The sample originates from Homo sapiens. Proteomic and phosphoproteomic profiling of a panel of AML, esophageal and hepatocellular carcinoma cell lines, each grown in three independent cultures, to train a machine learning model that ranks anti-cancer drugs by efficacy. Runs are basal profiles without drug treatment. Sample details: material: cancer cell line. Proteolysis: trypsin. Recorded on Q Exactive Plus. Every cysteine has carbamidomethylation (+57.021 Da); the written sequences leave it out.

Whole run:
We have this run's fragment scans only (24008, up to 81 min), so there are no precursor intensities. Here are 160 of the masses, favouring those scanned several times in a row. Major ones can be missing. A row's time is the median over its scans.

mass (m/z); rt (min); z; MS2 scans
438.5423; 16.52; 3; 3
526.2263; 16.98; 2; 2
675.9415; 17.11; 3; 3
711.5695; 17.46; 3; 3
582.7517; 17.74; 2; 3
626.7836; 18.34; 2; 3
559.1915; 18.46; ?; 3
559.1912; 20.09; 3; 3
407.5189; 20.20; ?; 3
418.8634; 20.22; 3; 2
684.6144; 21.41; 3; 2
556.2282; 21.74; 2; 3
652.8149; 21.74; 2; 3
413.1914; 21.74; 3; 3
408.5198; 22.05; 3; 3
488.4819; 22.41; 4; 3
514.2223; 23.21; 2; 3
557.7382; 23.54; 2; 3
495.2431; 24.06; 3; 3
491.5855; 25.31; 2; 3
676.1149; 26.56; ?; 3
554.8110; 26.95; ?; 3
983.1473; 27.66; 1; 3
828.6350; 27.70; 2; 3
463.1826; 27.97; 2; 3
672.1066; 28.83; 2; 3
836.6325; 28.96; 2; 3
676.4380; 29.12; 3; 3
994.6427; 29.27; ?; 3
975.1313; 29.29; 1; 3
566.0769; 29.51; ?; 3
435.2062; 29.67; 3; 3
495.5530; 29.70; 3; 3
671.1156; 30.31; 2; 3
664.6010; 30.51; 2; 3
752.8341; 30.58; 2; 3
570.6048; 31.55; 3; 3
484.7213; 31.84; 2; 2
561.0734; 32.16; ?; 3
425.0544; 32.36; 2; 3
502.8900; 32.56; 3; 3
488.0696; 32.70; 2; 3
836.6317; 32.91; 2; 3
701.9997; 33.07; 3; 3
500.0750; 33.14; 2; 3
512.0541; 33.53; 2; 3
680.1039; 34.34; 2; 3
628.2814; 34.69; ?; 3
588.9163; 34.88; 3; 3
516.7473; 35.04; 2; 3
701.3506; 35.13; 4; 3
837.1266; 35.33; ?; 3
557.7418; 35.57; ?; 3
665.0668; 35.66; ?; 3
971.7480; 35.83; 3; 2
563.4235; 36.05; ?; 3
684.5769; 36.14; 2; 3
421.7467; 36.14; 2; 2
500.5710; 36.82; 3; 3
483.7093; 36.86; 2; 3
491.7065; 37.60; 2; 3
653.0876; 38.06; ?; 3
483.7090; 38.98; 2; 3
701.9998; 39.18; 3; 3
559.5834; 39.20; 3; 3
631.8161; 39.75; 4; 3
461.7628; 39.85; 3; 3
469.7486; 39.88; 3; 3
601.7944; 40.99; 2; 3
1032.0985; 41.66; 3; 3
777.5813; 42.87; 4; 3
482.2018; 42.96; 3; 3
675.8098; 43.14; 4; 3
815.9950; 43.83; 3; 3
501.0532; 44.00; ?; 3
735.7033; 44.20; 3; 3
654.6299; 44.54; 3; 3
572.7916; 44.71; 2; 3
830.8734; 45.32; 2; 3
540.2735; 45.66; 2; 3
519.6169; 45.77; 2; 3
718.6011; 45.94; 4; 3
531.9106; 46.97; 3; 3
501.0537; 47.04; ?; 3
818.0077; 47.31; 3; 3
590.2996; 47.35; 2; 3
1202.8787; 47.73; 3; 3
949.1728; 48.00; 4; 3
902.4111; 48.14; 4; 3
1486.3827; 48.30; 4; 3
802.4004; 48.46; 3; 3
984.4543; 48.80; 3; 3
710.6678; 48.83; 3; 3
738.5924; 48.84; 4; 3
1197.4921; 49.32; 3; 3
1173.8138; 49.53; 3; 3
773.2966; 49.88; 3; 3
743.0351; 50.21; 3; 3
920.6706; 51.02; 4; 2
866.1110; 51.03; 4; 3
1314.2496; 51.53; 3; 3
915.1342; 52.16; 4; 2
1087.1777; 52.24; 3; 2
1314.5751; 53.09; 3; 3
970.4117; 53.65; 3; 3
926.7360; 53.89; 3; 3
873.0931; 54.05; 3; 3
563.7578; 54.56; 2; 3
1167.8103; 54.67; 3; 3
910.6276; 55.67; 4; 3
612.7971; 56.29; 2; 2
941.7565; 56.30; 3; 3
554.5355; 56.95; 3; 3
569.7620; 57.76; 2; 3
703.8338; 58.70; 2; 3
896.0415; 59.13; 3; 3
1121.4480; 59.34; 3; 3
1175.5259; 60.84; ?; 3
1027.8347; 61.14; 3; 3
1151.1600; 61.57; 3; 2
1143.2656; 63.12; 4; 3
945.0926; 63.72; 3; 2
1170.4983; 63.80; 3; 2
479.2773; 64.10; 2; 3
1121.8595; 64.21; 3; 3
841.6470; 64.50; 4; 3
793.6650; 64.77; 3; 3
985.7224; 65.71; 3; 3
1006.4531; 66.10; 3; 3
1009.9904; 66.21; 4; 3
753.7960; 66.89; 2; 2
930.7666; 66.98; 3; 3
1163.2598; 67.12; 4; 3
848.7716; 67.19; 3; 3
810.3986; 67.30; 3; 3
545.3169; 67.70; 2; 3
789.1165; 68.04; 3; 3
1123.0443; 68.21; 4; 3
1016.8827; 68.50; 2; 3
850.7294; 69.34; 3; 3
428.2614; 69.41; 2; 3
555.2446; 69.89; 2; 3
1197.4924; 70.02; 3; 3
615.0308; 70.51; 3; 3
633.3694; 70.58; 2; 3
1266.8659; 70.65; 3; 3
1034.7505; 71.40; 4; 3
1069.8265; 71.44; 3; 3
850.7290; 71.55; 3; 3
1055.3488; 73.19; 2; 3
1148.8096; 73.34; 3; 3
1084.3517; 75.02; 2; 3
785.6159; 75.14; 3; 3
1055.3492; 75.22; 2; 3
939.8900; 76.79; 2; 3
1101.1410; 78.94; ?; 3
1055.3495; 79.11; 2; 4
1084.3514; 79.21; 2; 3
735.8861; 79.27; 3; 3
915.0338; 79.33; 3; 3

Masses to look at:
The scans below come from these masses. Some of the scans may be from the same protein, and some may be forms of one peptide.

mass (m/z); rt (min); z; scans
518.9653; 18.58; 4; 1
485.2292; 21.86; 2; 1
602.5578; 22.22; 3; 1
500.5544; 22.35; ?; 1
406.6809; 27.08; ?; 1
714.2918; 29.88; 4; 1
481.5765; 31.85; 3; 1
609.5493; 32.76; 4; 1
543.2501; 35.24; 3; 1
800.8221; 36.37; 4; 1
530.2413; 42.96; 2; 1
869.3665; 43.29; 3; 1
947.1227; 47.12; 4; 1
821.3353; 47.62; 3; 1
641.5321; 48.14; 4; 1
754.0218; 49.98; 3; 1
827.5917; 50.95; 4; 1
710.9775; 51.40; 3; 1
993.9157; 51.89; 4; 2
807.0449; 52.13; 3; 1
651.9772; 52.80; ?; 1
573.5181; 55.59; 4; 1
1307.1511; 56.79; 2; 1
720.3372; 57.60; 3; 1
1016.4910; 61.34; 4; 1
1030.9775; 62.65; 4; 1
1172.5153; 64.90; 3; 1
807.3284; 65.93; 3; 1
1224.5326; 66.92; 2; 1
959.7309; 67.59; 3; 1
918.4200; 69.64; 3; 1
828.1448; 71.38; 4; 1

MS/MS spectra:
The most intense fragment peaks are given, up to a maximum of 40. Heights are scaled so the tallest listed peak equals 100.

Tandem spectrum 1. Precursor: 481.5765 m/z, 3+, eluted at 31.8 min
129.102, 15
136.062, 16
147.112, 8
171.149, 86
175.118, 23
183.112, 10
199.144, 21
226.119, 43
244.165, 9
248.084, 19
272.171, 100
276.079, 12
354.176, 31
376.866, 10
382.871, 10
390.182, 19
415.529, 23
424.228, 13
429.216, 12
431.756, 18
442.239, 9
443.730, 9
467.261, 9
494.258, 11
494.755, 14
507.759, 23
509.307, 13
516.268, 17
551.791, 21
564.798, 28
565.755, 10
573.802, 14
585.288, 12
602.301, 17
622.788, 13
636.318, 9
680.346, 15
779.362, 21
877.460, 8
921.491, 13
Fragment assignments: 175.118 [y1] | 272.171 [y2] | 622.788 [y10²⁺] | 415.529 [y10³⁺] | 199.144 [b2] | 442.239 [y4-H3PO4] | 680.346 [y6-H3PO4] | 921.491 [y8-H3PO4] | 565.755 [y9-NH3²⁺] | 573.802 [y10-H3PO4²⁺] | 494.258 [b9-NH3²⁺] | 171.149 [a2] | 226.119 [internal PQ] | 354.176 [internal PQQ] | 467.261 [internal PQQI]
Hits: {"VVPQQITHTS(ph)PR": "good", "VVPQQITHT(ph)SPR": "speculative"}
Localization is not certain.
Protein: Histone deacetylase complex subunit SAP130 (SAP130, Q9H0E3)

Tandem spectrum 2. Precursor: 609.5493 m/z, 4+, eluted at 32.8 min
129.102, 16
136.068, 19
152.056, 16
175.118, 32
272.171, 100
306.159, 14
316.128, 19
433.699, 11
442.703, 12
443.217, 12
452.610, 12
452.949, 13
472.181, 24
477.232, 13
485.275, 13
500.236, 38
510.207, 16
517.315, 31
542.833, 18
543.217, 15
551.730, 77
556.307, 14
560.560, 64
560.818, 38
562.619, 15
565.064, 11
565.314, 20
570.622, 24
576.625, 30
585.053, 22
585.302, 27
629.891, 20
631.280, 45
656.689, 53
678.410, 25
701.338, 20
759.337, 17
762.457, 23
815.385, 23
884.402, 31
Fragment assignments: 175.118 [y1] | 272.171 [y2] | 485.275 [y12³⁺] | 701.338 [b7] | 815.385 [b8] | 517.315 [y9-H3PO4²⁺] | 629.891 [y11-H3PO4²⁺] | 678.410 [y12-H3PO4²⁺] | 884.402 [b9-H3PO4] | 442.703 [b9-H3PO4²⁺] | 585.053 [precursor-H3PO4⁴⁺] | 585.302 [precursor-H3PO4⁴⁺ isotope]
Hits: {"RVGMADANS(ph)PPKPLSKPRT(ph)PR": "fair", "RVGMADANS(ph)PPKPLS(ph)KPRTPR": "speculative"}
Localization is not certain.
Protein: DNA (cytosine-5)-methyltransferase 1 (DNMT1, P26358)

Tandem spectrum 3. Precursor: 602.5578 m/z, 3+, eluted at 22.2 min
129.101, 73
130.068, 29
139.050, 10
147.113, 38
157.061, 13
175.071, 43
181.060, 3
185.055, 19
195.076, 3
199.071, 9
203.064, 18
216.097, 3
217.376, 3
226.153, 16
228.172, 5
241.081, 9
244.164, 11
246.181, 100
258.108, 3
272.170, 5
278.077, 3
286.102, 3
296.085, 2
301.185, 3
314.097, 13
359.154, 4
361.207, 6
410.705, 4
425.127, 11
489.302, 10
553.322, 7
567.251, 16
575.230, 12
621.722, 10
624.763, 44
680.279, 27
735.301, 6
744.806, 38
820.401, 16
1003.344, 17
Fragment assignments: 147.113 [y1] | 246.181 [y2] | 361.207 [y3] | 489.302 [y4] | 820.401 [y7] | 410.705 [y7²⁺] | 129.101 [y1-H2O] | 228.172 [y2-H2O] | 567.251 [y10-H2O²⁺] | 624.763 [y11-H2O²⁺] | 185.055 [b2-H3PO4] | 359.154 [internal DKD]
Hits: {"N(deam)S(ph)QEDSEDSEDKDVK": "tentative", "NSQEDS(ph)EDSEDKDVK at M+1": "speculative"}
Protein: Nuclear ubiquitous casein and cyclin-dependent kinase substrate 1 (NUCKS1, Q9H1E3), if the peptide is right

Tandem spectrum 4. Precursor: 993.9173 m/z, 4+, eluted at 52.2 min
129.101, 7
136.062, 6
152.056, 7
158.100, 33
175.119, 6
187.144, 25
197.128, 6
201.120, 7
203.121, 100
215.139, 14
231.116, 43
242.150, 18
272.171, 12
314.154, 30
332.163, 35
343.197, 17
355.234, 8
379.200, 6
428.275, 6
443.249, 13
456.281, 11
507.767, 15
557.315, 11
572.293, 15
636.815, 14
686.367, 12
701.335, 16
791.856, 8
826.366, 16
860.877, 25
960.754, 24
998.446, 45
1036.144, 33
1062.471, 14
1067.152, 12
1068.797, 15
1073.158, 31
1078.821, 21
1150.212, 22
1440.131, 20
Fragment assignments: 175.119 [y1] | 272.171 [y2] | 428.275 [y3] | 557.315 [y4] | 686.367 [y5] | 379.200 [y6²⁺] | 443.249 [y7²⁺] | 507.767 [y8²⁺] | 572.293 [y9²⁺] | 636.815 [y10²⁺] | 701.335 [y11²⁺] | 231.116 [b2] | 332.163 [b3] | 314.154 [b3-H2O] | 203.121 [a2] | 187.144 [internal TL-CO] | 197.128 [internal TL-H2O] | 215.139 [internal TL] | 242.150 [internal LQ] | 343.197 [internal TLQ] | 355.234 [internal LQL] | 456.281 [internal TLQL]
Hits: {"MVTLQLLNQQEQEKEES(ph)S(ph)S(ph)EEEEEKAEERPR": "tentative"}
Protein: FK506-binding protein 15 (FKBP15, Q5T1M5), if the peptide is right

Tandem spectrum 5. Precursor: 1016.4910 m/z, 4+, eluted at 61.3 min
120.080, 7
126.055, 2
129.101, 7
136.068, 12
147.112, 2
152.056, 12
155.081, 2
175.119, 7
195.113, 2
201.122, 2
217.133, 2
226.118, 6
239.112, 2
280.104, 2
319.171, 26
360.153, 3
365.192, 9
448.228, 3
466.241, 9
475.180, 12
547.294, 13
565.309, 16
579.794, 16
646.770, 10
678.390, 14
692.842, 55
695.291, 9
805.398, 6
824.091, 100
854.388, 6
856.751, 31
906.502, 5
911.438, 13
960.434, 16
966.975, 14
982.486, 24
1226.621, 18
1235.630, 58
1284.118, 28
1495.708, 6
Fragment assignments: 175.119 [y1] | 319.171 [y3] | 579.794 [y10²⁺] | 692.842 [y12²⁺] | 854.388 [y14²⁺] | 960.434 [y16²⁺] | 856.751 [y22³⁺] | 365.192 [b3] | 466.241 [b4] | 565.309 [b5] | 678.390 [b6] | 906.502 [b8] | 1495.708 [b13] | 805.398 [y14-H3PO4²⁺] | 911.438 [y16-H3PO4²⁺] | 1235.630 [y22-H3PO4²⁺] | 448.228 [b4-H2O] | 195.113 [internal PP] | 201.122 [internal TV] | 239.112 [internal HT] | 360.153 [internal DPF] | 475.180 [internal DDPF] | 120.080 [immonium F]
Hits: {"INHTVILDDPFDDPPDLLIPDRS(ph)PEPTREQLDSGR": "good"}
Protein: Peptidyl-prolyl cis-trans isomerase-like 4 (PPIL4, Q8WUA2)

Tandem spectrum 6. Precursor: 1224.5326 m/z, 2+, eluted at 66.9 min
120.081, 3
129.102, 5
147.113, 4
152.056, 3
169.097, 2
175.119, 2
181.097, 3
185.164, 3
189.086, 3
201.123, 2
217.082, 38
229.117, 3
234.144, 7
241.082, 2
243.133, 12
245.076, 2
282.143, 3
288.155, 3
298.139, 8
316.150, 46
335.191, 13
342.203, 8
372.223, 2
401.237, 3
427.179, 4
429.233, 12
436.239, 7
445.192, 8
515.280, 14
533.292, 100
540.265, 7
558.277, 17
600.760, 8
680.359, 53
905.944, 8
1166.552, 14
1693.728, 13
Fragment assignments: 147.113 [y1] | 234.144 [y2] | 335.191 [y3] | 436.239 [y4] | 533.292 [y5] | 680.359 [y6] | 1166.552 [y10] | 217.082 [b2] | 316.150 [b3] | 429.233 [b4] | 558.277 [b5] | 129.102 [y1-H2O] | 515.280 [y5-H2O] | 1693.728 [y15-H3PO4] | 298.139 [b3-H2O] | 540.265 [b5-H2O] | 189.086 [a2] | 288.155 [a3] | 401.237 [a4] | 201.123 [internal EV-CO] | 229.117 [internal EV] | 243.133 [internal IE] | 245.076 [internal DE] | 342.203 [internal EVI] | 120.081 [immonium F]
Hits: {"SEVIEVDES(ph)DVEEDIFPTTSK": "firm"}
Protein: Double-strand break repair protein MRE11 (MRE11, P49959)

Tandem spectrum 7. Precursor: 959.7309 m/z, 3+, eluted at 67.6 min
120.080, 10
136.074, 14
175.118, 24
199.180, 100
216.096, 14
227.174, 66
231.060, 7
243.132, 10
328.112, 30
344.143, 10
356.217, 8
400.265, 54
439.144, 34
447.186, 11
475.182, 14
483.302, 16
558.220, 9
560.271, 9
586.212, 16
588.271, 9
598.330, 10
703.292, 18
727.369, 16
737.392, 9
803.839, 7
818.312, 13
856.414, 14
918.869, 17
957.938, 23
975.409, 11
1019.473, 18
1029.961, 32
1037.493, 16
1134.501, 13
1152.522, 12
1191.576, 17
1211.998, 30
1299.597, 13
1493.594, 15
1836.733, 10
Fragment assignments: 175.118 [y1] | 400.265 [y3] | 227.174 [b2] | 356.217 [b3] | 483.302 [y4-H3PO4] | 598.330 [y5-H3PO4] | 727.369 [y6-H3PO4] | 856.414 [y7-H3PO4] | 1019.473 [y8-H3PO4] | 1134.501 [y9-H3PO4] | 1493.594 [y12-H3PO4] | 803.839 [y13-H3PO4²⁺] | 1836.733 [y15-H3PO4] | 918.869 [y15-H3PO4²⁺] | 975.409 [y16-H3PO4²⁺] | 199.180 [a2] | 231.060 [internal DD] | 243.132 [internal LE] | 328.112 [internal PDD] | 344.143 [internal LDD] | 475.182 [internal PDDF] | 703.292 [internal PDDFLD] | 120.080 [immonium F] | 136.074 [immonium Y]
Hits: {"ILEPDDFLDDLDDEDYEEDT(ph)PKR": "good"}

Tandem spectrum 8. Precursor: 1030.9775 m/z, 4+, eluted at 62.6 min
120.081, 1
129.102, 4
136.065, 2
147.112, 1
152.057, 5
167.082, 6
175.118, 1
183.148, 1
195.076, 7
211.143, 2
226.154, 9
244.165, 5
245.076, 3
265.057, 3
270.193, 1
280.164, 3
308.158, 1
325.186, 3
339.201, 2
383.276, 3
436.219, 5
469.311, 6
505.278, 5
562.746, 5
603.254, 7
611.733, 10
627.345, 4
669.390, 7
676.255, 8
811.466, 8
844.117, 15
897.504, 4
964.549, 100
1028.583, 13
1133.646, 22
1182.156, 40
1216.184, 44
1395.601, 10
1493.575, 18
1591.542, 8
Fragment assignments: 147.112 [y1] | 244.165 [y2] | 469.311 [y4] | 669.390 [y6] | 897.504 [y8] | 964.549 [y18²⁺] | 1028.583 [y19²⁺] | 1133.646 [y21²⁺] | 844.117 [y23³⁺] | 270.193 [b2] | 383.276 [b3] | 627.345 [b5] | 1591.542 [b13] | 129.102 [y1-H2O] | 226.154 [y2-H2O] | 611.733 [b10-H3PO4²⁺] | 676.255 [b11-H3PO4²⁺] | 1493.575 [b13-H3PO4] | 183.148 [internal PL-CO] | 211.143 [internal PL] | 245.076 [internal ED] | 265.057 [internal PS(ph)] | 339.201 [internal PLQ] | 603.254 [internal PS(ph)PLQ]
Hits: {"RLLEDS(ph)DS(ph)EDEAAPS(ph)PLQPALRPNPTAILDEAPKPK": "good"}
Protein: Splicing factor YJU2 (YJU2, Q9BW85)

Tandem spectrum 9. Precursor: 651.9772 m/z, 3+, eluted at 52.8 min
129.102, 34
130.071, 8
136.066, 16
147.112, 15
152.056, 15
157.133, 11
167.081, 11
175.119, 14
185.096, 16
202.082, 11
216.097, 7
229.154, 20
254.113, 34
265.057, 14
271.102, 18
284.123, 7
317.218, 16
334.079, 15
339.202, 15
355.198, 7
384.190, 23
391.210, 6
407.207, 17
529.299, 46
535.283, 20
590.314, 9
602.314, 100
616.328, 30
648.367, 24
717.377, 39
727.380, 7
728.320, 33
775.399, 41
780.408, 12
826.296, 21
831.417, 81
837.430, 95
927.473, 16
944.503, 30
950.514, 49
Fragment assignments: 147.112 [y1] | 317.218 [y3] | 529.299 [y5] | 616.328 [y6] | 717.377 [y7] | 831.417 [y8] | 944.503 [y9] | 202.082 [b2] | 826.296 [b7] | 129.102 [y1-H2O] | 229.154 [y2-NH3] | 407.207 [y8-H2O²⁺] | 927.473 [y9-NH3] | 271.102 [b3-H3PO4] | 384.190 [b4-H3PO4] | 728.320 [b7-H3PO4] | 216.097 [internal NT] | 284.123 [internal PDA]
Hits: {"SNS(ph)LSEQLAINTSPDAVK": "fair", "SNSLS(ph)EQLAINTSPDAVK": "speculative", "S(ph)NSLSEQLAINTSPDAVK": "speculative"}
Localization is not certain.
Protein: FK506-binding protein 15 (FKBP15, Q5T1M5)

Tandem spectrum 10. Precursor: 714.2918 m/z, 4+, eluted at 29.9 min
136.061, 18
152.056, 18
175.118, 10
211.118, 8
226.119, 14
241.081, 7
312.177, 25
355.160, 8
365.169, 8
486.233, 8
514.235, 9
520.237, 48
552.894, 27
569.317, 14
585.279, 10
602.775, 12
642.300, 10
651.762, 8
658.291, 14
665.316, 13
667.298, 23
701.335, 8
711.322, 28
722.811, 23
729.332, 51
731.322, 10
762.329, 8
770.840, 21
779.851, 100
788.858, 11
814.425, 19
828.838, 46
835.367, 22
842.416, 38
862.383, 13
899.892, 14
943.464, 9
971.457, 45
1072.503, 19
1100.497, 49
Fragment assignments: 175.118 [y1] | 312.177 [y2] | 569.317 [y4] | 585.279 [b5] | 642.300 [b6] | 729.332 [b7] | 365.169 [b7²⁺] | 842.416 [b8] | 971.457 [b9] | 486.233 [b9²⁺] | 1100.497 [b10] | 651.762 [y11-H3PO4²⁺] | 828.838 [y14-H3PO4²⁺] | 211.118 [b2-NH3] | 711.322 [b7-H2O] | 701.335 [a7] | 814.425 [a8] | 943.464 [a9] | 1072.503 [a10] | 226.119 [internal PQ] | 355.160 [internal EPQ]
Hits: {"ARPMEGSLEEPQETS(ph)HSGS(ph)DKEHR": "speculative", "ARPMEGSLEEPQETS(ph)HS(ph)GSDKEHR": "speculative", "ARPMEGSLEEPQETSHS(ph)GS(ph)DKEHR": "speculative", "ARPMEGSLEEPQET(ph)SHS(ph)GSDKEHR": "speculative"}
Localization is not certain.
Protein: Regulator of nonsense transcripts 3A (UPF3A, Q9H1J1), if the peptide is right

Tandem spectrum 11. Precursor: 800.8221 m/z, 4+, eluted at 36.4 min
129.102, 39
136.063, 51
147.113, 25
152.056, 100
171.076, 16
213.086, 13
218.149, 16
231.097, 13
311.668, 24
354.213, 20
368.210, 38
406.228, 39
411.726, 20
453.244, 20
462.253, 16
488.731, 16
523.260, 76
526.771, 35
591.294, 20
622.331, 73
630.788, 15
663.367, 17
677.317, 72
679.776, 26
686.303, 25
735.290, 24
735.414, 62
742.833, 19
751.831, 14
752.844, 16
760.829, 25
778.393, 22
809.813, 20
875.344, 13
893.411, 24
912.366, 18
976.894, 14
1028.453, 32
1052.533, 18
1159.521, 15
Fragment assignments: 147.113 [y1] | 218.149 [y2] | 406.228 [y4] | 663.367 [y6] | 778.393 [y7] | 893.411 [y8] | 523.260 [b4] | 622.331 [b5] | 311.668 [b5²⁺] | 735.414 [b6] | 368.210 [b6²⁺] | 129.102 [y1-H2O] | 488.731 [y9-H2O²⁺] | 679.776 [y12-H2O²⁺] | 809.813 [y14-H2O²⁺] | 875.344 [y15-H2O²⁺] | 453.244 [b8-H3PO4²⁺] | 213.086 [internal TE-H2O] | 231.097 [internal TE]
Hits: {"KQQ(deam)HVIS(ph)TEEGDMMET(ph)NSTDDEKSTAK": "tentative", "KQ(deam)QHVIS(ph)TEEGDMMET(ph)NSTDDEKSTAK": "tentative"}
Protein: Histone deacetylase complex subunit SAP130 (SAP130, Q9H0E3)

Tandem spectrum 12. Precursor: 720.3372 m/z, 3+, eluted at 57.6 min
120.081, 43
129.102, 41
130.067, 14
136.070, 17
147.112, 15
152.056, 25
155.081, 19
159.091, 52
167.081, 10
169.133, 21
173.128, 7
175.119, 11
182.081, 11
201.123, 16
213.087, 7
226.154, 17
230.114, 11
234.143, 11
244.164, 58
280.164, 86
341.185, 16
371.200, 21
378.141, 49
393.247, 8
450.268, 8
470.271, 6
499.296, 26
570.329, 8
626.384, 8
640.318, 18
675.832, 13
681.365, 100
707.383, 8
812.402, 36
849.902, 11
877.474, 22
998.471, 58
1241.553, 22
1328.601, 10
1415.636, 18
Fragment assignments: 147.112 [y1] | 234.143 [y2] | 371.200 [y3] | 470.271 [y4] | 681.365 [y6] | 341.185 [y6²⁺] | 812.402 [y7] | 998.471 [y9] | 1241.553 [y11] | 1328.601 [y12] | 1415.636 [y13] | 378.141 [b3] | 129.102 [y1-H2O] | 167.081 [b2-H3PO4] | 280.164 [b3-H3PO4] | 393.247 [b4-H3PO4] | 450.268 [b5-H3PO4] | 877.474 [b10-H3PO4] | 155.081 [internal GP] | 159.091 [immonium W]
Hits: {"S(ph)PLLGPVSSGWGEMPNVHSK": "firm"}
Protein: Trinucleotide repeat-containing gene 6C protein (TNRC6C, Q9HCJ0)

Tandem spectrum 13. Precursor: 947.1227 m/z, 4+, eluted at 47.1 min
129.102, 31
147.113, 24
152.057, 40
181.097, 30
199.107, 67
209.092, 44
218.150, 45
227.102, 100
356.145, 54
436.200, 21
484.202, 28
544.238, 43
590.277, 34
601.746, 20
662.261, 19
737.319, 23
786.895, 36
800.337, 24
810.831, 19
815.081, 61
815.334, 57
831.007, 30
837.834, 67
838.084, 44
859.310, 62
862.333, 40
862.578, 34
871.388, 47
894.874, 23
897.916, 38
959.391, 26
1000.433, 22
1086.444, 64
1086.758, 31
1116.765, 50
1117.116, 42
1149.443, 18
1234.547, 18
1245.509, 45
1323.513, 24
Fragment assignments: 147.113 [y1] | 218.150 [y2] | 590.277 [y5] | 871.388 [y8] | 436.200 [y8²⁺] | 1000.433 [y9] | 544.238 [y10²⁺] | 601.746 [y11²⁺] | 1149.443 [y29³⁺] | 862.333 [y29⁴⁺] | 227.102 [b2] | 129.102 [y1-H2O] | 1245.509 [y22-H3PO4²⁺] | 209.092 [b2-H2O] | 199.107 [a2] | 356.145 [internal PEE] | 484.202 [internal PEEQ] | 862.578 [y29⁴⁺ isotope]
Hits: {"EPIPEEQEMDFRPVDEGEECS(ph)DSEGSHNEEAK": "good"}
Protein: GRB10-interacting GYF protein 2 (GIGYF2, Q6Y7W6)

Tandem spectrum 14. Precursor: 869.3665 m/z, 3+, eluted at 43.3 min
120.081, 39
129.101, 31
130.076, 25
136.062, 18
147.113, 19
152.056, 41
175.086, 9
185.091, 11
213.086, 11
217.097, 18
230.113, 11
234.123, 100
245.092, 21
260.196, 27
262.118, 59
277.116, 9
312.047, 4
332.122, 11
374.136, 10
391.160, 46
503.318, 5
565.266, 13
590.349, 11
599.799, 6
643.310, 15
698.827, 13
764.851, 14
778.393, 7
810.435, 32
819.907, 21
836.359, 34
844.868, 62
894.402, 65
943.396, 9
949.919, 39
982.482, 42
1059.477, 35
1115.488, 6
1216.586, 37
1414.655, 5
Fragment assignments: 147.113 [y1] | 260.196 [y2] | 503.318 [y5] | 590.349 [y6] | 810.435 [y8] | 982.482 [y10] | 1216.586 [y12] | 943.396 [y17²⁺] | 262.118 [b2] | 391.160 [b3] | 129.101 [y1-H2O] | 599.799 [y12-H2O²⁺] | 643.310 [y13-H3PO4²⁺] | 1414.655 [y14-H3PO4] | 764.851 [y15-H3PO4²⁺] | 844.868 [y16-H3PO4²⁺] | 894.402 [y17-H3PO4²⁺] | 1059.477 [y20-H3PO4²⁺] | 245.092 [b2-NH3] | 374.136 [b3-NH3] | 234.123 [a2] | 230.113 [internal TQ] | 277.116 [internal FE] | 120.081 [immonium F]
Hits: {"NFETTQVCNES(ph)PHGDGYSSGVIK": "firm"}
Protein: Uncharacterized protein KIAA0232 (KIAA0232, Q92628)

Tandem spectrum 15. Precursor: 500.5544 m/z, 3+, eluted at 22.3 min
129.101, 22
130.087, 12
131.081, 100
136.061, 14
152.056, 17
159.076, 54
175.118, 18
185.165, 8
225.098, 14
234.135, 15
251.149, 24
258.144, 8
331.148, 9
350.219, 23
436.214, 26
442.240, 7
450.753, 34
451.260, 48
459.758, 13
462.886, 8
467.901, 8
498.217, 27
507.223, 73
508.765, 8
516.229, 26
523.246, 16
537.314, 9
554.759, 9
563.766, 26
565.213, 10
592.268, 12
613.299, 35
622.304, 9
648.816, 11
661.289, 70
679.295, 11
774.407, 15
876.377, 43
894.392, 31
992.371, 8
Fragment assignments: 175.118 [y1] | 436.214 [y4] | 523.246 [y5] | 992.371 [y9] | 565.213 [y10²⁺] | 159.076 [b2] | 258.144 [b3] | 592.268 [y6-H3PO4] | 679.295 [y7-H3PO4] | 894.392 [y9-H3PO4] | 516.229 [y10-H3PO4²⁺] | 622.304 [y12-H3PO4²⁺] | 131.081 [a2] | 350.219 [internal VLH]
Hits: {"SAVLHSQSS(ph)SSSSR": "fair", "SAVLHSQS(ph)SSSSSR": "speculative"}
Localization is not certain.
Protein: Chromodomain-helicase-DNA-binding protein 1-like (CHD1L, Q86WJ1)

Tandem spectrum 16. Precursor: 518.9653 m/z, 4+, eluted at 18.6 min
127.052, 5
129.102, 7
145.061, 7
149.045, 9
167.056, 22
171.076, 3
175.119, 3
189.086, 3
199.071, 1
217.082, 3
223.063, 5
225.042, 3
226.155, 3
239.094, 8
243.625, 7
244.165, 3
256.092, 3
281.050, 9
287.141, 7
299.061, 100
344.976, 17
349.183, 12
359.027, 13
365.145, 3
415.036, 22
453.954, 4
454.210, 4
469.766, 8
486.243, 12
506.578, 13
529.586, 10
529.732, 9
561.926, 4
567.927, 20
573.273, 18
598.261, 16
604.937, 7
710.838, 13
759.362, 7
Fragment assignments: 175.119 [y1] | 349.183 [y3] | 486.243 [y4] | 243.625 [y4²⁺] | 573.273 [y5] | 287.141 [y5²⁺] | 529.732 [y10²⁺] | 598.261 [y11²⁺] | 710.838 [y13²⁺] | 759.362 [y14²⁺] | 506.578 [y14³⁺] | 145.061 [b2] | 127.052 [b2-H2O] | 256.092 [b3-H2O]
Hits: {"GSEDS(ph)PPKHAGNNESHSSR": "fair", "GS(ph)EDSPPKHAGNNESHSSR": "speculative"}
Localization is not certain.
Protein: Phosphatidylserine synthase 1 (PTDSS1, P48651)

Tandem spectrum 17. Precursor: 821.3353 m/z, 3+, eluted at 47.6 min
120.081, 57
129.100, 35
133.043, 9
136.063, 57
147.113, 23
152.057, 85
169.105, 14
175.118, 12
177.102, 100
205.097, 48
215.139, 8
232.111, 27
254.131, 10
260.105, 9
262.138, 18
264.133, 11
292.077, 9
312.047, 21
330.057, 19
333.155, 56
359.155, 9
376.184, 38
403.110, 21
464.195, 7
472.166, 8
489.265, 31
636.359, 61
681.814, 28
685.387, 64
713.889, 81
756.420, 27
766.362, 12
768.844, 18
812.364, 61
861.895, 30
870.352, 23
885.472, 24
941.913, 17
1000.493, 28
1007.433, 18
Fragment assignments: 147.113 [y1] | 262.138 [y2] | 376.184 [y3] | 489.265 [y4] | 685.387 [y6] | 756.420 [y7] | 885.472 [y8] | 1000.493 [y9] | 870.352 [y16²⁺] | 205.097 [b2] | 333.155 [b3] | 464.195 [b4] | 129.100 [y1-H2O] | 359.155 [y3-NH3] | 177.102 [a2] | 232.111 [internal QM-CO] | 260.105 [internal QM] | 292.077 [internal MC] | 120.081 [immonium F] | 133.043 [immonium C(cam)]
Hits: {"GFQMCVSSSSSS(ph)HDEAPVLNDK": "speculative", "GFQMCVSSSSS(ph)SHDEAPVLNDK": "speculative", "GFQMCVSSSS(ph)SSHDEAPVLNDK": "speculative", "GFQMCVS(ph)SSSSSHDEAPVLNDK": "speculative"}
Localization is not certain.
Protein: Uncharacterized protein C16orf74 (C16orf74, Q96GX8), if the peptide is right

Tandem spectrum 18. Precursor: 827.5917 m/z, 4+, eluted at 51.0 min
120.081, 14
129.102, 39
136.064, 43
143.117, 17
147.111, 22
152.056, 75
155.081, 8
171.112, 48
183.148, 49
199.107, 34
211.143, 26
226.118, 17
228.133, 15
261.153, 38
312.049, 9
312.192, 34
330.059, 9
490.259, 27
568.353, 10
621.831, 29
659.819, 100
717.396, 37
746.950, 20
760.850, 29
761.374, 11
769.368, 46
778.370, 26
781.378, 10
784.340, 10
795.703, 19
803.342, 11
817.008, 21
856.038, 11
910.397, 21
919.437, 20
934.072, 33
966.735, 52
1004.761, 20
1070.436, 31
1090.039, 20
Fragment assignments: 147.111 [y1] | 261.153 [y2] | 490.259 [y4] | 717.396 [y7] | 919.437 [y9] | 659.819 [y12²⁺] | 760.850 [y14²⁺] | 199.107 [b2] | 312.192 [b3] | 761.374 [b7] | 129.102 [y1-H2O] | 910.397 [y17-H3PO4²⁺] | 171.112 [a2] | 228.133 [internal GAV] | 120.081 [immonium F]
Hits: {"TPLSFTNPLHS(ph)DDS(ph)DSDERNSDGAVTQNK": "tentative", "TPLS(ph)FTNPLHSDDS(ph)DSDERNSDGAVTQNK": "speculative", "TPLSFT(ph)NPLHSDDS(ph)DSDERNSDGAVTQNK": "speculative", "TPLS(ph)FTNPLHS(ph)DDSDSDERNSDGAVTQNK": "speculative"}
Localization is not certain.
Protein: Tyrosine-protein phosphatase non-receptor type 12 (PTPN12, Q05209), if the peptide is right

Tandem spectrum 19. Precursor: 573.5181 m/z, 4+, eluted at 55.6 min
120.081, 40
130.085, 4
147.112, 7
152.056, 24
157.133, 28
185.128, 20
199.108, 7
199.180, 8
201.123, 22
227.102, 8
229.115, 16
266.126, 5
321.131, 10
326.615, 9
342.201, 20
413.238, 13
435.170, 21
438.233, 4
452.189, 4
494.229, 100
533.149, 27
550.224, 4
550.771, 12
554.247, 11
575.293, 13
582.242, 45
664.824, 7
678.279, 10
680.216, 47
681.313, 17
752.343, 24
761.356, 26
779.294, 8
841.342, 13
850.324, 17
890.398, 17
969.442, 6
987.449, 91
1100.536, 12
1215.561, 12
Fragment assignments: 147.112 [y1] | 438.233 [y3] | 575.293 [y4] | 761.356 [y6] | 890.398 [y7] | 987.449 [y8] | 494.229 [y8²⁺] | 1100.536 [y9] | 550.771 [y9²⁺] | 1215.561 [y10] | 664.824 [y11²⁺] | 533.149 [b4] | 680.216 [b5] | 850.324 [b7] | 130.085 [y1-NH3] | 969.442 [y8-H2O] | 321.131 [b3-H3PO4] | 435.170 [b4-H3PO4] | 582.242 [b5-H3PO4] | 681.313 [b6-H3PO4] | 752.343 [b7-H3PO4] | 157.133 [internal AI-CO] | 185.128 [internal AI] | 199.108 [internal PE-CO] | 227.102 [internal PE] | 266.126 [internal HQ] | 342.201 [internal ILD] | 413.238 [internal AILD] | 452.189 [internal GEHQ] | 550.224 [internal PEGEH] | 678.279 [internal PEGEHQ] | 120.081 [immonium F]
Hits: {"S(ph)HNNFVAILDLPEGEHQYK": "firm"}
Protein: 5'-AMP-activated protein kinase subunit beta-1 (PRKAB1, Q9Y478)

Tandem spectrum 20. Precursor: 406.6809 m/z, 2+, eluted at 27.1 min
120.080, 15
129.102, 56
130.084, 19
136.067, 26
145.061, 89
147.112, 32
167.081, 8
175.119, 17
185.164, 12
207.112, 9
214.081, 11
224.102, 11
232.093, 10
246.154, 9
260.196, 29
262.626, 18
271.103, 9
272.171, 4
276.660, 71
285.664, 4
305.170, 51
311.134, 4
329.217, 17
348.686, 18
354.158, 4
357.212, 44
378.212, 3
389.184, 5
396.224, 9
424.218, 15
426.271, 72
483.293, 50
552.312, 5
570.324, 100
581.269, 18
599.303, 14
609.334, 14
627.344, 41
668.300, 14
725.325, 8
Fragment assignments: 147.112 [y1] | 260.196 [y2] | 262.626 [y4²⁺] | 581.269 [y5] | 668.300 [y6] | 725.325 [y7] | 145.061 [b2] | 232.093 [b3] | 129.102 [y1-H2O] | 130.084 [y1-NH3] | 329.217 [y3-H3PO4] | 426.271 [y4-H3PO4] | 483.293 [y5-H3PO4] | 570.324 [y6-H3PO4] | 285.664 [y6-H3PO4²⁺] | 627.344 [y7-H3PO4] | 354.158 [y7-H2O²⁺] | 214.081 [b3-H2O] | 271.103 [b4-H2O]
Hits: {"SGSGPS(ph)LK": "firm"}
Protein: Leukosialin (SPN, P16150)

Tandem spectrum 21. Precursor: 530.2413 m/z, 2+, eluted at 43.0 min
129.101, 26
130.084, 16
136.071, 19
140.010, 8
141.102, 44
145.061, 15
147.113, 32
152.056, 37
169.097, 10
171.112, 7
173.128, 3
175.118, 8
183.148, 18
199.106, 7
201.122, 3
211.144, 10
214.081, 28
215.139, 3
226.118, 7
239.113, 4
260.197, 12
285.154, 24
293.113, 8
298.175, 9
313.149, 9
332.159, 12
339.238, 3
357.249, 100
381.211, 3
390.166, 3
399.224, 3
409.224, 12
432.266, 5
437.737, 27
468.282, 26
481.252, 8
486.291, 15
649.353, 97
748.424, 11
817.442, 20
Fragment assignments: 147.113 [y1] | 260.197 [y2] | 357.249 [y3] | 486.291 [y4] | 649.353 [y5] | 748.424 [y6] | 145.061 [b2] | 129.101 [y1-H2O] | 130.084 [y1-NH3] | 339.238 [y3-H2O] | 468.282 [y4-H2O] | 817.442 [y7-H3PO4] | 409.224 [y7-H3PO4²⁺] | 437.737 [y8-H3PO4²⁺] | 214.081 [b3-H3PO4] | 313.149 [b4-H3PO4] | 481.252 [precursor-H3PO4²⁺] | 183.148 [internal PL-CO] | 211.144 [internal PL] | 293.113 [internal YE] | 390.166 [internal YEP]
Hits: {"SGS(ph)VYEPLK": "firm"}
Protein: Isoform 2 of Phosphorylase b kinase regulatory subunit beta (PHKB, Q93100-2) (or a close relative)

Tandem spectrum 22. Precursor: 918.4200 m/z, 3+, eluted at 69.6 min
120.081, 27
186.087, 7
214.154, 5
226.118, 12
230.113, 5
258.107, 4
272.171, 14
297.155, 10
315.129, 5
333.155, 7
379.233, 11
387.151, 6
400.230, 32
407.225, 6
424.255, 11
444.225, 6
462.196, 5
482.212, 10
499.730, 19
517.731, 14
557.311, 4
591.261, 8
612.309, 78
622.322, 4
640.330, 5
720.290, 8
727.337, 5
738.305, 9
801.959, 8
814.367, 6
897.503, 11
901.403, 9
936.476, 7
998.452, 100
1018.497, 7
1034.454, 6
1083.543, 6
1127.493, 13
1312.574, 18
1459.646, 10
Fragment assignments: 272.171 [y2] | 400.230 [y4] | 612.309 [y6] | 727.337 [y7] | 814.367 [y8] | 901.403 [y9] | 998.452 [y10] | 499.730 [y10²⁺] | 1127.493 [y11] | 1312.574 [y13] | 1459.646 [y14] | 738.305 [b6] | 1034.454 [b9] | 424.255 [b4-H3PO4] | 640.330 [b6-H3PO4] | 720.290 [b6-H2O] | 936.476 [b9-H3PO4] | 1083.543 [b10-H3PO4] | 214.154 [a2] | 186.087 [internal GQ] | 226.118 [internal PQ] | 230.113 [internal QE-CO] | 258.107 [internal QE] | 297.155 [internal PQA] | 315.129 [internal GQE] | 333.155 [internal FGQ] | 387.151 [internal PSSD] | 444.225 [internal PQAF] | 462.196 [internal FGQE] | 557.311 [internal PQAFL] | 120.081 [immonium F]
Hits: {"QIS(ph)ISEPQAFLFGQEPSSDPDGAPR": "tentative", "QISIS(ph)EPQAFLFGQEPSSDPDGAPR": "speculative"}
Localization is not certain.
Protein: Ras-related protein Rab-44 (RAB44, Q7Z6P3)

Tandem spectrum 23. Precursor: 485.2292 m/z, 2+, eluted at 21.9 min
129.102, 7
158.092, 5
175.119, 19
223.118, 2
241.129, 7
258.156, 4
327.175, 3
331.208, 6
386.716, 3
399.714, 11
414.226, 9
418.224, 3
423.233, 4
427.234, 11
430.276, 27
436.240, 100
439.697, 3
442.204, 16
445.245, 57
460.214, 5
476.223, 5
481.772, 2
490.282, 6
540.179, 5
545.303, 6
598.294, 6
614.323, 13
Fragment assignments: 175.119 [y1] | 331.208 [y3] | 430.276 [y4] | 545.303 [y5] | 258.156 [b2] | 540.179 [b4] | 158.092 [y1-NH3] | 614.323 [y6-H3PO4] | 241.129 [b2-NH3] | 327.175 [b3-H3PO4] | 442.204 [b4-H3PO4] | 598.294 [b6-H3PO4] | 436.240 [precursor-H3PO4²⁺] | 476.223 [precursor-H2O²⁺]
Hits: {"TRS(ph)DVGVR": "firm"}
Protein: Ras association domain-containing protein 2 (RASSF2, P50749)

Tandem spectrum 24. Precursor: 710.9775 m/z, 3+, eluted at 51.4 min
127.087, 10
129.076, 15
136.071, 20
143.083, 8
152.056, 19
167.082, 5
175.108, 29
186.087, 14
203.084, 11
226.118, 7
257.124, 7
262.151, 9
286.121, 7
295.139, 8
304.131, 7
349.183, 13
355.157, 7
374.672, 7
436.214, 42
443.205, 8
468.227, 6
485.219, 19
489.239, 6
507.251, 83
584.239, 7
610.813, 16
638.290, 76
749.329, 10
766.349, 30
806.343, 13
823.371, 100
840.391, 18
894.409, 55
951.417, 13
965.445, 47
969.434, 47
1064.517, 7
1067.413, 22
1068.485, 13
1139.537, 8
Fragment assignments: 262.151 [y2] | 349.183 [y3] | 436.214 [y4] | 507.251 [y5] | 638.290 [y6] | 766.349 [y7] | 823.371 [y8] | 894.409 [y9] | 965.445 [y10] | 1064.517 [y11] | 203.084 [b2] | 304.131 [b3] | 1067.413 [b9] | 489.239 [y5-H2O] | 749.329 [y7-NH3] | 374.672 [y7-H2O²⁺] | 806.343 [y8-NH3] | 286.121 [b3-H2O] | 840.391 [b8-H3PO4] | 969.434 [b9-H3PO4] | 1139.537 [b11-H3PO4] | 143.083 [internal AA] | 186.087 [internal GQ] | 226.118 [internal PQ] | 257.124 [internal AGQ]
Hits: {"AMTLS(ph)PQEEVAAGQMASSSR": "firm"}
Protein: Transforming acidic coiled-coil-containing protein 3 (TACC3, Q9Y6A5)

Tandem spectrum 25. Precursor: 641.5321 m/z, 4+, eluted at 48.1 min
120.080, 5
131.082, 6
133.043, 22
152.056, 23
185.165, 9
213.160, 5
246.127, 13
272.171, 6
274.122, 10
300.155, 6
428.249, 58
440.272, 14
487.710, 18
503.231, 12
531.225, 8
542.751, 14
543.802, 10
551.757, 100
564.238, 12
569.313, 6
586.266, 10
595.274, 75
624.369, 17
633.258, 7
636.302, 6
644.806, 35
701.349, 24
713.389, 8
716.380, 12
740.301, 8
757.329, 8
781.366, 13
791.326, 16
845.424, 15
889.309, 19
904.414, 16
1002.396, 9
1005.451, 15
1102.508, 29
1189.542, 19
Fragment assignments: 440.272 [y3] | 569.313 [y4] | 716.380 [y5] | 845.424 [y6] | 1005.451 [y7] | 503.231 [y7²⁺] | 1102.508 [y8] | 551.757 [y8²⁺] | 1189.542 [y9] | 595.274 [y9²⁺] | 644.806 [y10²⁺] | 701.349 [y11²⁺] | 781.366 [y12²⁺] | 889.309 [b8] | 1002.396 [b9] | 542.751 [y8-H2O²⁺] | 586.266 [y9-H2O²⁺] | 791.326 [b8-H3PO4] | 904.414 [b9-H3PO4] | 131.082 [a2] | 185.165 [internal LV-CO] | 213.160 [internal LV] | 246.127 [internal LC-CO] | 274.122 [internal LC] | 564.238 [internal PHDVD] | 120.080 [immonium F] | 133.043 [immonium C(cam)]
Hits: {"SAS(ph)PHDVDLCLVSPCEFEHRK": "tentative", "S(ph)ASPHDVDLCLVSPCEFEHRK": "tentative"}
Localization is not certain.
Protein: Microtubule-associated protein 1S (MAP1S, Q66K74)

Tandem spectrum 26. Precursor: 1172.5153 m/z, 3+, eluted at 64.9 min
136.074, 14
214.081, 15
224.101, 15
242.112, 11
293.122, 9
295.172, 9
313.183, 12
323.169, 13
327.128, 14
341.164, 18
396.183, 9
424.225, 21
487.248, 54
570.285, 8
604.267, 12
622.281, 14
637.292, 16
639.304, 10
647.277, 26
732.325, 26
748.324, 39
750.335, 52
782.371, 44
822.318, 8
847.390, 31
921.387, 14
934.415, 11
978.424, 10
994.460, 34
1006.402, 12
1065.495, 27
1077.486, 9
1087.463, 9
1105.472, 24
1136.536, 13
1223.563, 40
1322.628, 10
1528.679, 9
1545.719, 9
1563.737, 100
Fragment assignments: no ion series assigned
Hits: no confident match

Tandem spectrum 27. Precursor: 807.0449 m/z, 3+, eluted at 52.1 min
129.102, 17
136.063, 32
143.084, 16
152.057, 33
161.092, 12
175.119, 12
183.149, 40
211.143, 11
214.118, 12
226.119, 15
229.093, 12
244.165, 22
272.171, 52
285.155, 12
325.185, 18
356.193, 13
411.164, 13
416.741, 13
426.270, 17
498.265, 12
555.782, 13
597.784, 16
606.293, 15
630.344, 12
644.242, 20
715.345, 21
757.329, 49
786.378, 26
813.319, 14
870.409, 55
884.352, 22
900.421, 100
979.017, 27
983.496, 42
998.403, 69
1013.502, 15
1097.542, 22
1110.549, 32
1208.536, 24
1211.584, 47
Fragment assignments: 244.165 [y2] | 411.164 [y3] | 813.319 [y6] | 884.352 [y7] | 998.403 [y8] | 1208.536 [y10] | 644.242 [b6] | 757.329 [b7] | 870.409 [b8] | 983.496 [b9] | 1097.542 [b10] | 1211.584 [b11] | 606.293 [b11²⁺] | 129.102 [y1-H2O] | 426.270 [y4-H3PO4] | 715.345 [y6-H3PO4] | 786.378 [y7-H3PO4] | 900.421 [y8-H3PO4] | 1013.502 [y9-H3PO4] | 1110.549 [y10-H3PO4] | 555.782 [y10-H3PO4²⁺] | 597.784 [b11-NH3²⁺] | 161.092 [a2] | 183.149 [internal PI-CO] | 211.143 [internal PI] | 229.093 [internal NN] | 325.185 [internal NPI]
Hits: {"TSSACHILINNPINACELS(ph)PK": "firm"}
Protein: Centriolar coiled-coil protein of 110 kDa (CCP110, O43303)

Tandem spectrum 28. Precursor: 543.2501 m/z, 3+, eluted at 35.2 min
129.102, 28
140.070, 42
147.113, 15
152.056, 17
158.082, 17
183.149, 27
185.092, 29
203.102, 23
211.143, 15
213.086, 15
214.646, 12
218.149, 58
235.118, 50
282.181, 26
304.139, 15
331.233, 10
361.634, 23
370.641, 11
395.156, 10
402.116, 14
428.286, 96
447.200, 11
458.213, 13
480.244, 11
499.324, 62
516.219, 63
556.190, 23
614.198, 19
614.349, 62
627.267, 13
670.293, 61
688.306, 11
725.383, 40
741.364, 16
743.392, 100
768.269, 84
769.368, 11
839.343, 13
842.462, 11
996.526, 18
Fragment assignments: 147.113 [y1] | 218.149 [y2] | 331.233 [y3] | 428.286 [y4] | 214.646 [y4²⁺] | 499.324 [y5] | 614.349 [y6] | 743.392 [y7] | 842.462 [y8] | 996.526 [y10] | 129.102 [y1-H2O] | 725.383 [y7-H2O] | 213.086 [b2-H3PO4] | 447.200 [b4-H3PO4] | 614.198 [b5-H2O] | 688.306 [b7-H3PO4] | 768.269 [b7-H2O] | 516.219 [b10-H3PO4²⁺] | 183.149 [internal PI-CO] | 185.092 [internal SP] | 211.143 [internal PI] | 235.118 [internal PH] | 282.181 [internal API]
Hits: {"ET(ph)PHSPGVEDAPIAK": "fair", "ETPHS(ph)PGVEDAPIAK": "speculative"}
Localization is not certain.
Protein: LIM domain and actin-binding protein 1 (LIMA1, Q9UHB6)

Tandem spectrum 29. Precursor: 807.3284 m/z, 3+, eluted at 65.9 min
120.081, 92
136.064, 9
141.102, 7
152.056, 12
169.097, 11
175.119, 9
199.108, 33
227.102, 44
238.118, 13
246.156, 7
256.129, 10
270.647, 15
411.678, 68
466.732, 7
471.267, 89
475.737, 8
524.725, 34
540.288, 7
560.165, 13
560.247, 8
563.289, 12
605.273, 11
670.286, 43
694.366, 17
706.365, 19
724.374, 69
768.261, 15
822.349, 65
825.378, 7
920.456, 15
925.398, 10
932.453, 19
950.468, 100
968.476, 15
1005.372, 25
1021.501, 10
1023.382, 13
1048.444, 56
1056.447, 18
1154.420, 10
Fragment assignments: 175.119 [y1] | 246.156 [y2] | 471.267 [y5] | 822.349 [y8] | 411.678 [y8²⁺] | 1048.444 [y10] | 524.725 [y10²⁺] | 560.247 [y11²⁺] | 768.261 [b7] | 1023.382 [b10] | 1154.420 [b11] | 540.288 [y6-H3PO4] | 270.647 [y6-H3PO4²⁺] | 724.374 [y8-H3PO4] | 950.468 [y10-H3PO4] | 475.737 [y10-H3PO4²⁺] | 1021.501 [y11-H3PO4] | 670.286 [b7-H3PO4] | 1005.372 [b10-H2O] | 1056.447 [b11-H3PO4] | 141.102 [internal PA-CO] | 169.097 [internal PA] | 199.108 [internal PE-CO] | 227.102 [internal PE] | 238.118 [internal PAS-H2O] | 256.129 [internal PAS] | 605.273 [internal PASMFA] | 120.081 [immonium F]
Hits: {"SAMDS(ph)PVPASMFAPEPSS(ph)PGAAR": "fair", "S(ph)AMDSPVPASMFAPEPSS(ph)PGAAR": "speculative"}
Localization is not certain.
Protein: GTP-binding protein 1 (GTPBP1, O00178)

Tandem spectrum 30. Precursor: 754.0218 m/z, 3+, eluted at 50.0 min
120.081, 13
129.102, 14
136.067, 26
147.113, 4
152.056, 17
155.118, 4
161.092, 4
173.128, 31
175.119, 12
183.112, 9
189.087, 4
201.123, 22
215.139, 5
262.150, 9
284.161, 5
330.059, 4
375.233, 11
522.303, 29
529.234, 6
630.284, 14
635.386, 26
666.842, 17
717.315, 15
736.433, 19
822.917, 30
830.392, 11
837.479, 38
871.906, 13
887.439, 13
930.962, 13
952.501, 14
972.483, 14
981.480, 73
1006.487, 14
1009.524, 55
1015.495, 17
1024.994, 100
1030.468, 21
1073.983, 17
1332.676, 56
Fragment assignments: 175.119 [y1] | 262.150 [y2] | 375.233 [y3] | 522.303 [y4] | 635.386 [y5] | 736.433 [y6] | 837.479 [y7] | 952.501 [y8] | 1009.524 [y9] | 1332.676 [y12] | 666.842 [y12²⁺] | 871.906 [y15²⁺] | 1030.468 [y18²⁺] | 1073.983 [y19²⁺] | 201.123 [b2] | 822.917 [y15-H3PO4²⁺] | 887.439 [y16-H3PO4²⁺] | 930.962 [y17-H3PO4²⁺] | 981.480 [y18-H3PO4²⁺] | 1024.994 [y19-H3PO4²⁺] | 183.112 [b2-H2O] | 284.161 [b3-H2O] | 830.392 [b8-H3PO4] | 173.128 [a2] | 161.092 [internal ST-CO] | 189.087 [internal ST] | 215.139 [internal TL] | 120.081 [immonium F]
Hits: {"ISTSESRS(ph)PPEGDTTLFLSR": "fair", "ISTSES(ph)RSPPEGDTTLFLSR": "speculative"}
Localization is not certain.
Protein: Death-inducer obliterator 1 (DIDO1, Q9BTC0)

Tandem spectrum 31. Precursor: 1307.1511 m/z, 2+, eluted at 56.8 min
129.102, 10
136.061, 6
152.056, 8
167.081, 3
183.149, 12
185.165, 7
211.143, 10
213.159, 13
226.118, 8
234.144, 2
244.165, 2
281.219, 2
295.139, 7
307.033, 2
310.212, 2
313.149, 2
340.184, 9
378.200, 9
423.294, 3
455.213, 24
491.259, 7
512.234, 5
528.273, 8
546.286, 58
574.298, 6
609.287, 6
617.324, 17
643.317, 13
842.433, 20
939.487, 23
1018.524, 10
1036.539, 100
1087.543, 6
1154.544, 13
Fragment assignments: 234.144 [y2] | 378.200 [y4] | 546.286 [y6] | 617.324 [y7] | 842.433 [y9] | 939.487 [y10] | 1036.539 [y11] | 213.159 [b2] | 423.294 [b4] | 129.102 [y1-H2O] | 528.273 [y6-H2O] | 1018.524 [y11-H2O] | 185.165 [a2] | 183.149 [internal IP-CO] | 211.143 [internal IP] | 226.118 [internal PQ] | 313.149 [internal PAGS] | 340.184 [internal PLE] | 455.213 [internal PLED] | 491.259 [internal PPPQA] | 512.234 [internal PLEDG] | 574.298 [internal PPPPAN] | 609.287 [internal PLEDGP]
Hits: {"VLIPLEDGPPPPANS(ph)PPPQAPAGSSK": "good"}
Protein: Ras-related protein Rab-44 (RAB44, Q7Z6P3)

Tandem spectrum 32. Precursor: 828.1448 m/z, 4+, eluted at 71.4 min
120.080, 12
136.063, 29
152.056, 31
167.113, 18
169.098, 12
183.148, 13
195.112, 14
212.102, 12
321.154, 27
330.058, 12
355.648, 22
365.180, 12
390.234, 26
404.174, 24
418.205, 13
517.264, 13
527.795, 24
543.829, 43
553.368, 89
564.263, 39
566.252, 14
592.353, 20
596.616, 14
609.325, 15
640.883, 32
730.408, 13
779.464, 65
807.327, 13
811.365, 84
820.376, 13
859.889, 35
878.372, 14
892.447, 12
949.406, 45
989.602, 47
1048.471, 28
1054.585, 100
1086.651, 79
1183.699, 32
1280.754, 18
Fragment assignments: 553.368 [y5] | 779.464 [y7] | 390.234 [y7²⁺] | 989.602 [y9] | 1086.651 [y10] | 543.829 [y10²⁺] | 1183.699 [y11] | 592.353 [y11²⁺] | 1280.754 [y12] | 640.883 [y12²⁺] | 807.327 [b7] | 878.372 [b8] | 949.406 [b9] | 1048.471 [b10] | 195.112 [internal PP]
Hits: {"YPLCSADAAVSTT(ph)PPGS(ph)PPPPPPLPEPPVLK": "tentative", "YPLCSADAAVST(ph)TPPGS(ph)PPPPPPLPEPPVLK": "speculative", "YPLCSADAAVS(ph)TTPPGS(ph)PPPPPPLPEPPVLK": "speculative", "YPLCSADAAVST(ph)T(ph)PPGSPPPPPPLPEPPVLK": "speculative"}
Localization is not certain.
Protein: Death-inducer obliterator 1 (DIDO1, Q9BTC0)

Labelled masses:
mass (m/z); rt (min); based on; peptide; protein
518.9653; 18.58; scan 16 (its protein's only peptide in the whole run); GSEDS(ph)PPKHAGNNESHSSR (site uncertain); PTDSS1 (rests on one peptide)
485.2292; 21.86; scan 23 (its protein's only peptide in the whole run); TRS(ph)DVGVR; RASSF2 (rests on one peptide)
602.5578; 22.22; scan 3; N(deam)S(ph)QEDSEDSEDKDVK (uncertain); NUCKS1, if the peptide is right
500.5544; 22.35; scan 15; SAVLHSQSS(ph)SSSSR (site uncertain); CHD1L
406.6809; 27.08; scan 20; SGSGPS(ph)LK; SPN
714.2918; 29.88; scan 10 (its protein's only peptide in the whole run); ARPMEGSLEEPQETS(ph)HSGS(ph)DKEHR (only a guess); UPF3A, if the peptide is right (rests on one peptide)
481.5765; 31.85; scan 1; VVPQQITHTS(ph)PR (site uncertain); SAP130
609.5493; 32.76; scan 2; RVGMADANS(ph)PPKPLSKPRT(ph)PR (site uncertain); DNMT1
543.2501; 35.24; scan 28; ET(ph)PHSPGVEDAPIAK (site uncertain); LIMA1
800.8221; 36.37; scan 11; KQQ(deam)HVIS(ph)TEEGDMMET(ph)NSTDDEKSTAK (uncertain); SAP130
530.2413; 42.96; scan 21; SGS(ph)VYEPLK; PHKB (or a close relative)
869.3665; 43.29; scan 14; NFETTQVCNES(ph)PHGDGYSSGVIK; KIAA0232
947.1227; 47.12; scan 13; EPIPEEQEMDFRPVDEGEECS(ph)DSEGSHNEEAK; GIGYF2
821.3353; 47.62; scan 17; GFQMCVSSSSSS(ph)HDEAPVLNDK (only a guess); C16orf74, if the peptide is right
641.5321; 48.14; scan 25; SAS(ph)PHDVDLCLVSPCEFEHRK (site uncertain); MAP1S
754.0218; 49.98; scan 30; ISTSESRS(ph)PPEGDTTLFLSR (site uncertain); DIDO1
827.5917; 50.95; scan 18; TPLSFTNPLHS(ph)DDS(ph)DSDERNSDGAVTQNK (only a guess); PTPN12, if the peptide is right
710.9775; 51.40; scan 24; AMTLS(ph)PQEEVAAGQMASSSR; TACC3
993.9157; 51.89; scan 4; MVTLQLLNQQEQEKEES(ph)S(ph)S(ph)EEEEEKAEERPR (uncertain); FKBP15, if the peptide is right
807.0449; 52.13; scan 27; TSSACHILINNPINACELS(ph)PK; CCP110
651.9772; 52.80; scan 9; SNS(ph)LSEQLAINTSPDAVK (site uncertain); FKBP15
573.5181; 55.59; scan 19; S(ph)HNNFVAILDLPEGEHQYK; PRKAB1
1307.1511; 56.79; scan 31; VLIPLEDGPPPPANS(ph)PPPQAPAGSSK; RAB44
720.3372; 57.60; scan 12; S(ph)PLLGPVSSGWGEMPNVHSK; TNRC6C
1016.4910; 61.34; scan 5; INHTVILDDPFDDPPDLLIPDRS(ph)PEPTREQLDSGR; PPIL4
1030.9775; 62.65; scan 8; RLLEDS(ph)DS(ph)EDEAAPS(ph)PLQPALRPNPTAILDEAPKPK; YJU2
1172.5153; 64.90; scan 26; no label; -
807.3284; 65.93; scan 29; SAMDS(ph)PVPASMFAPEPSS(ph)PGAAR (site uncertain); GTPBP1
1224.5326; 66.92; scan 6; SEVIEVDES(ph)DVEEDIFPTTSK; MRE11
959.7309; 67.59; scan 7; ILEPDDFLDDLDDEDYEEDT(ph)PKR; -
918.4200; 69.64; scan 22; QIS(ph)ISEPQAFLFGQEPSSDPDGAPR (site uncertain); RAB44
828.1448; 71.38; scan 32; YPLCSADAAVSTT(ph)PPGS(ph)PPPPPPLPEPPVLK (site uncertain); DIDO1

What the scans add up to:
- Scans 1 and 11: 2 peptides of Histone deacetylase complex subunit SAP130 (SAP130, Q9H0E3). These scans cover residues 433-444 and 838-864 of its 1048 residues.
- Scans 22 and 31: 2 peptides of Ras-related protein Rab-44 (RAB44, Q7Z6P3). These scans cover residues 409-433 and 495-520 of its 1021 residues.
- Scans 30 and 32: 2 peptides of Death-inducer obliterator 1 (DIDO1, Q9BTC0). These scans cover residues 1033-1052 and 1244-1274 of its 2240 residues.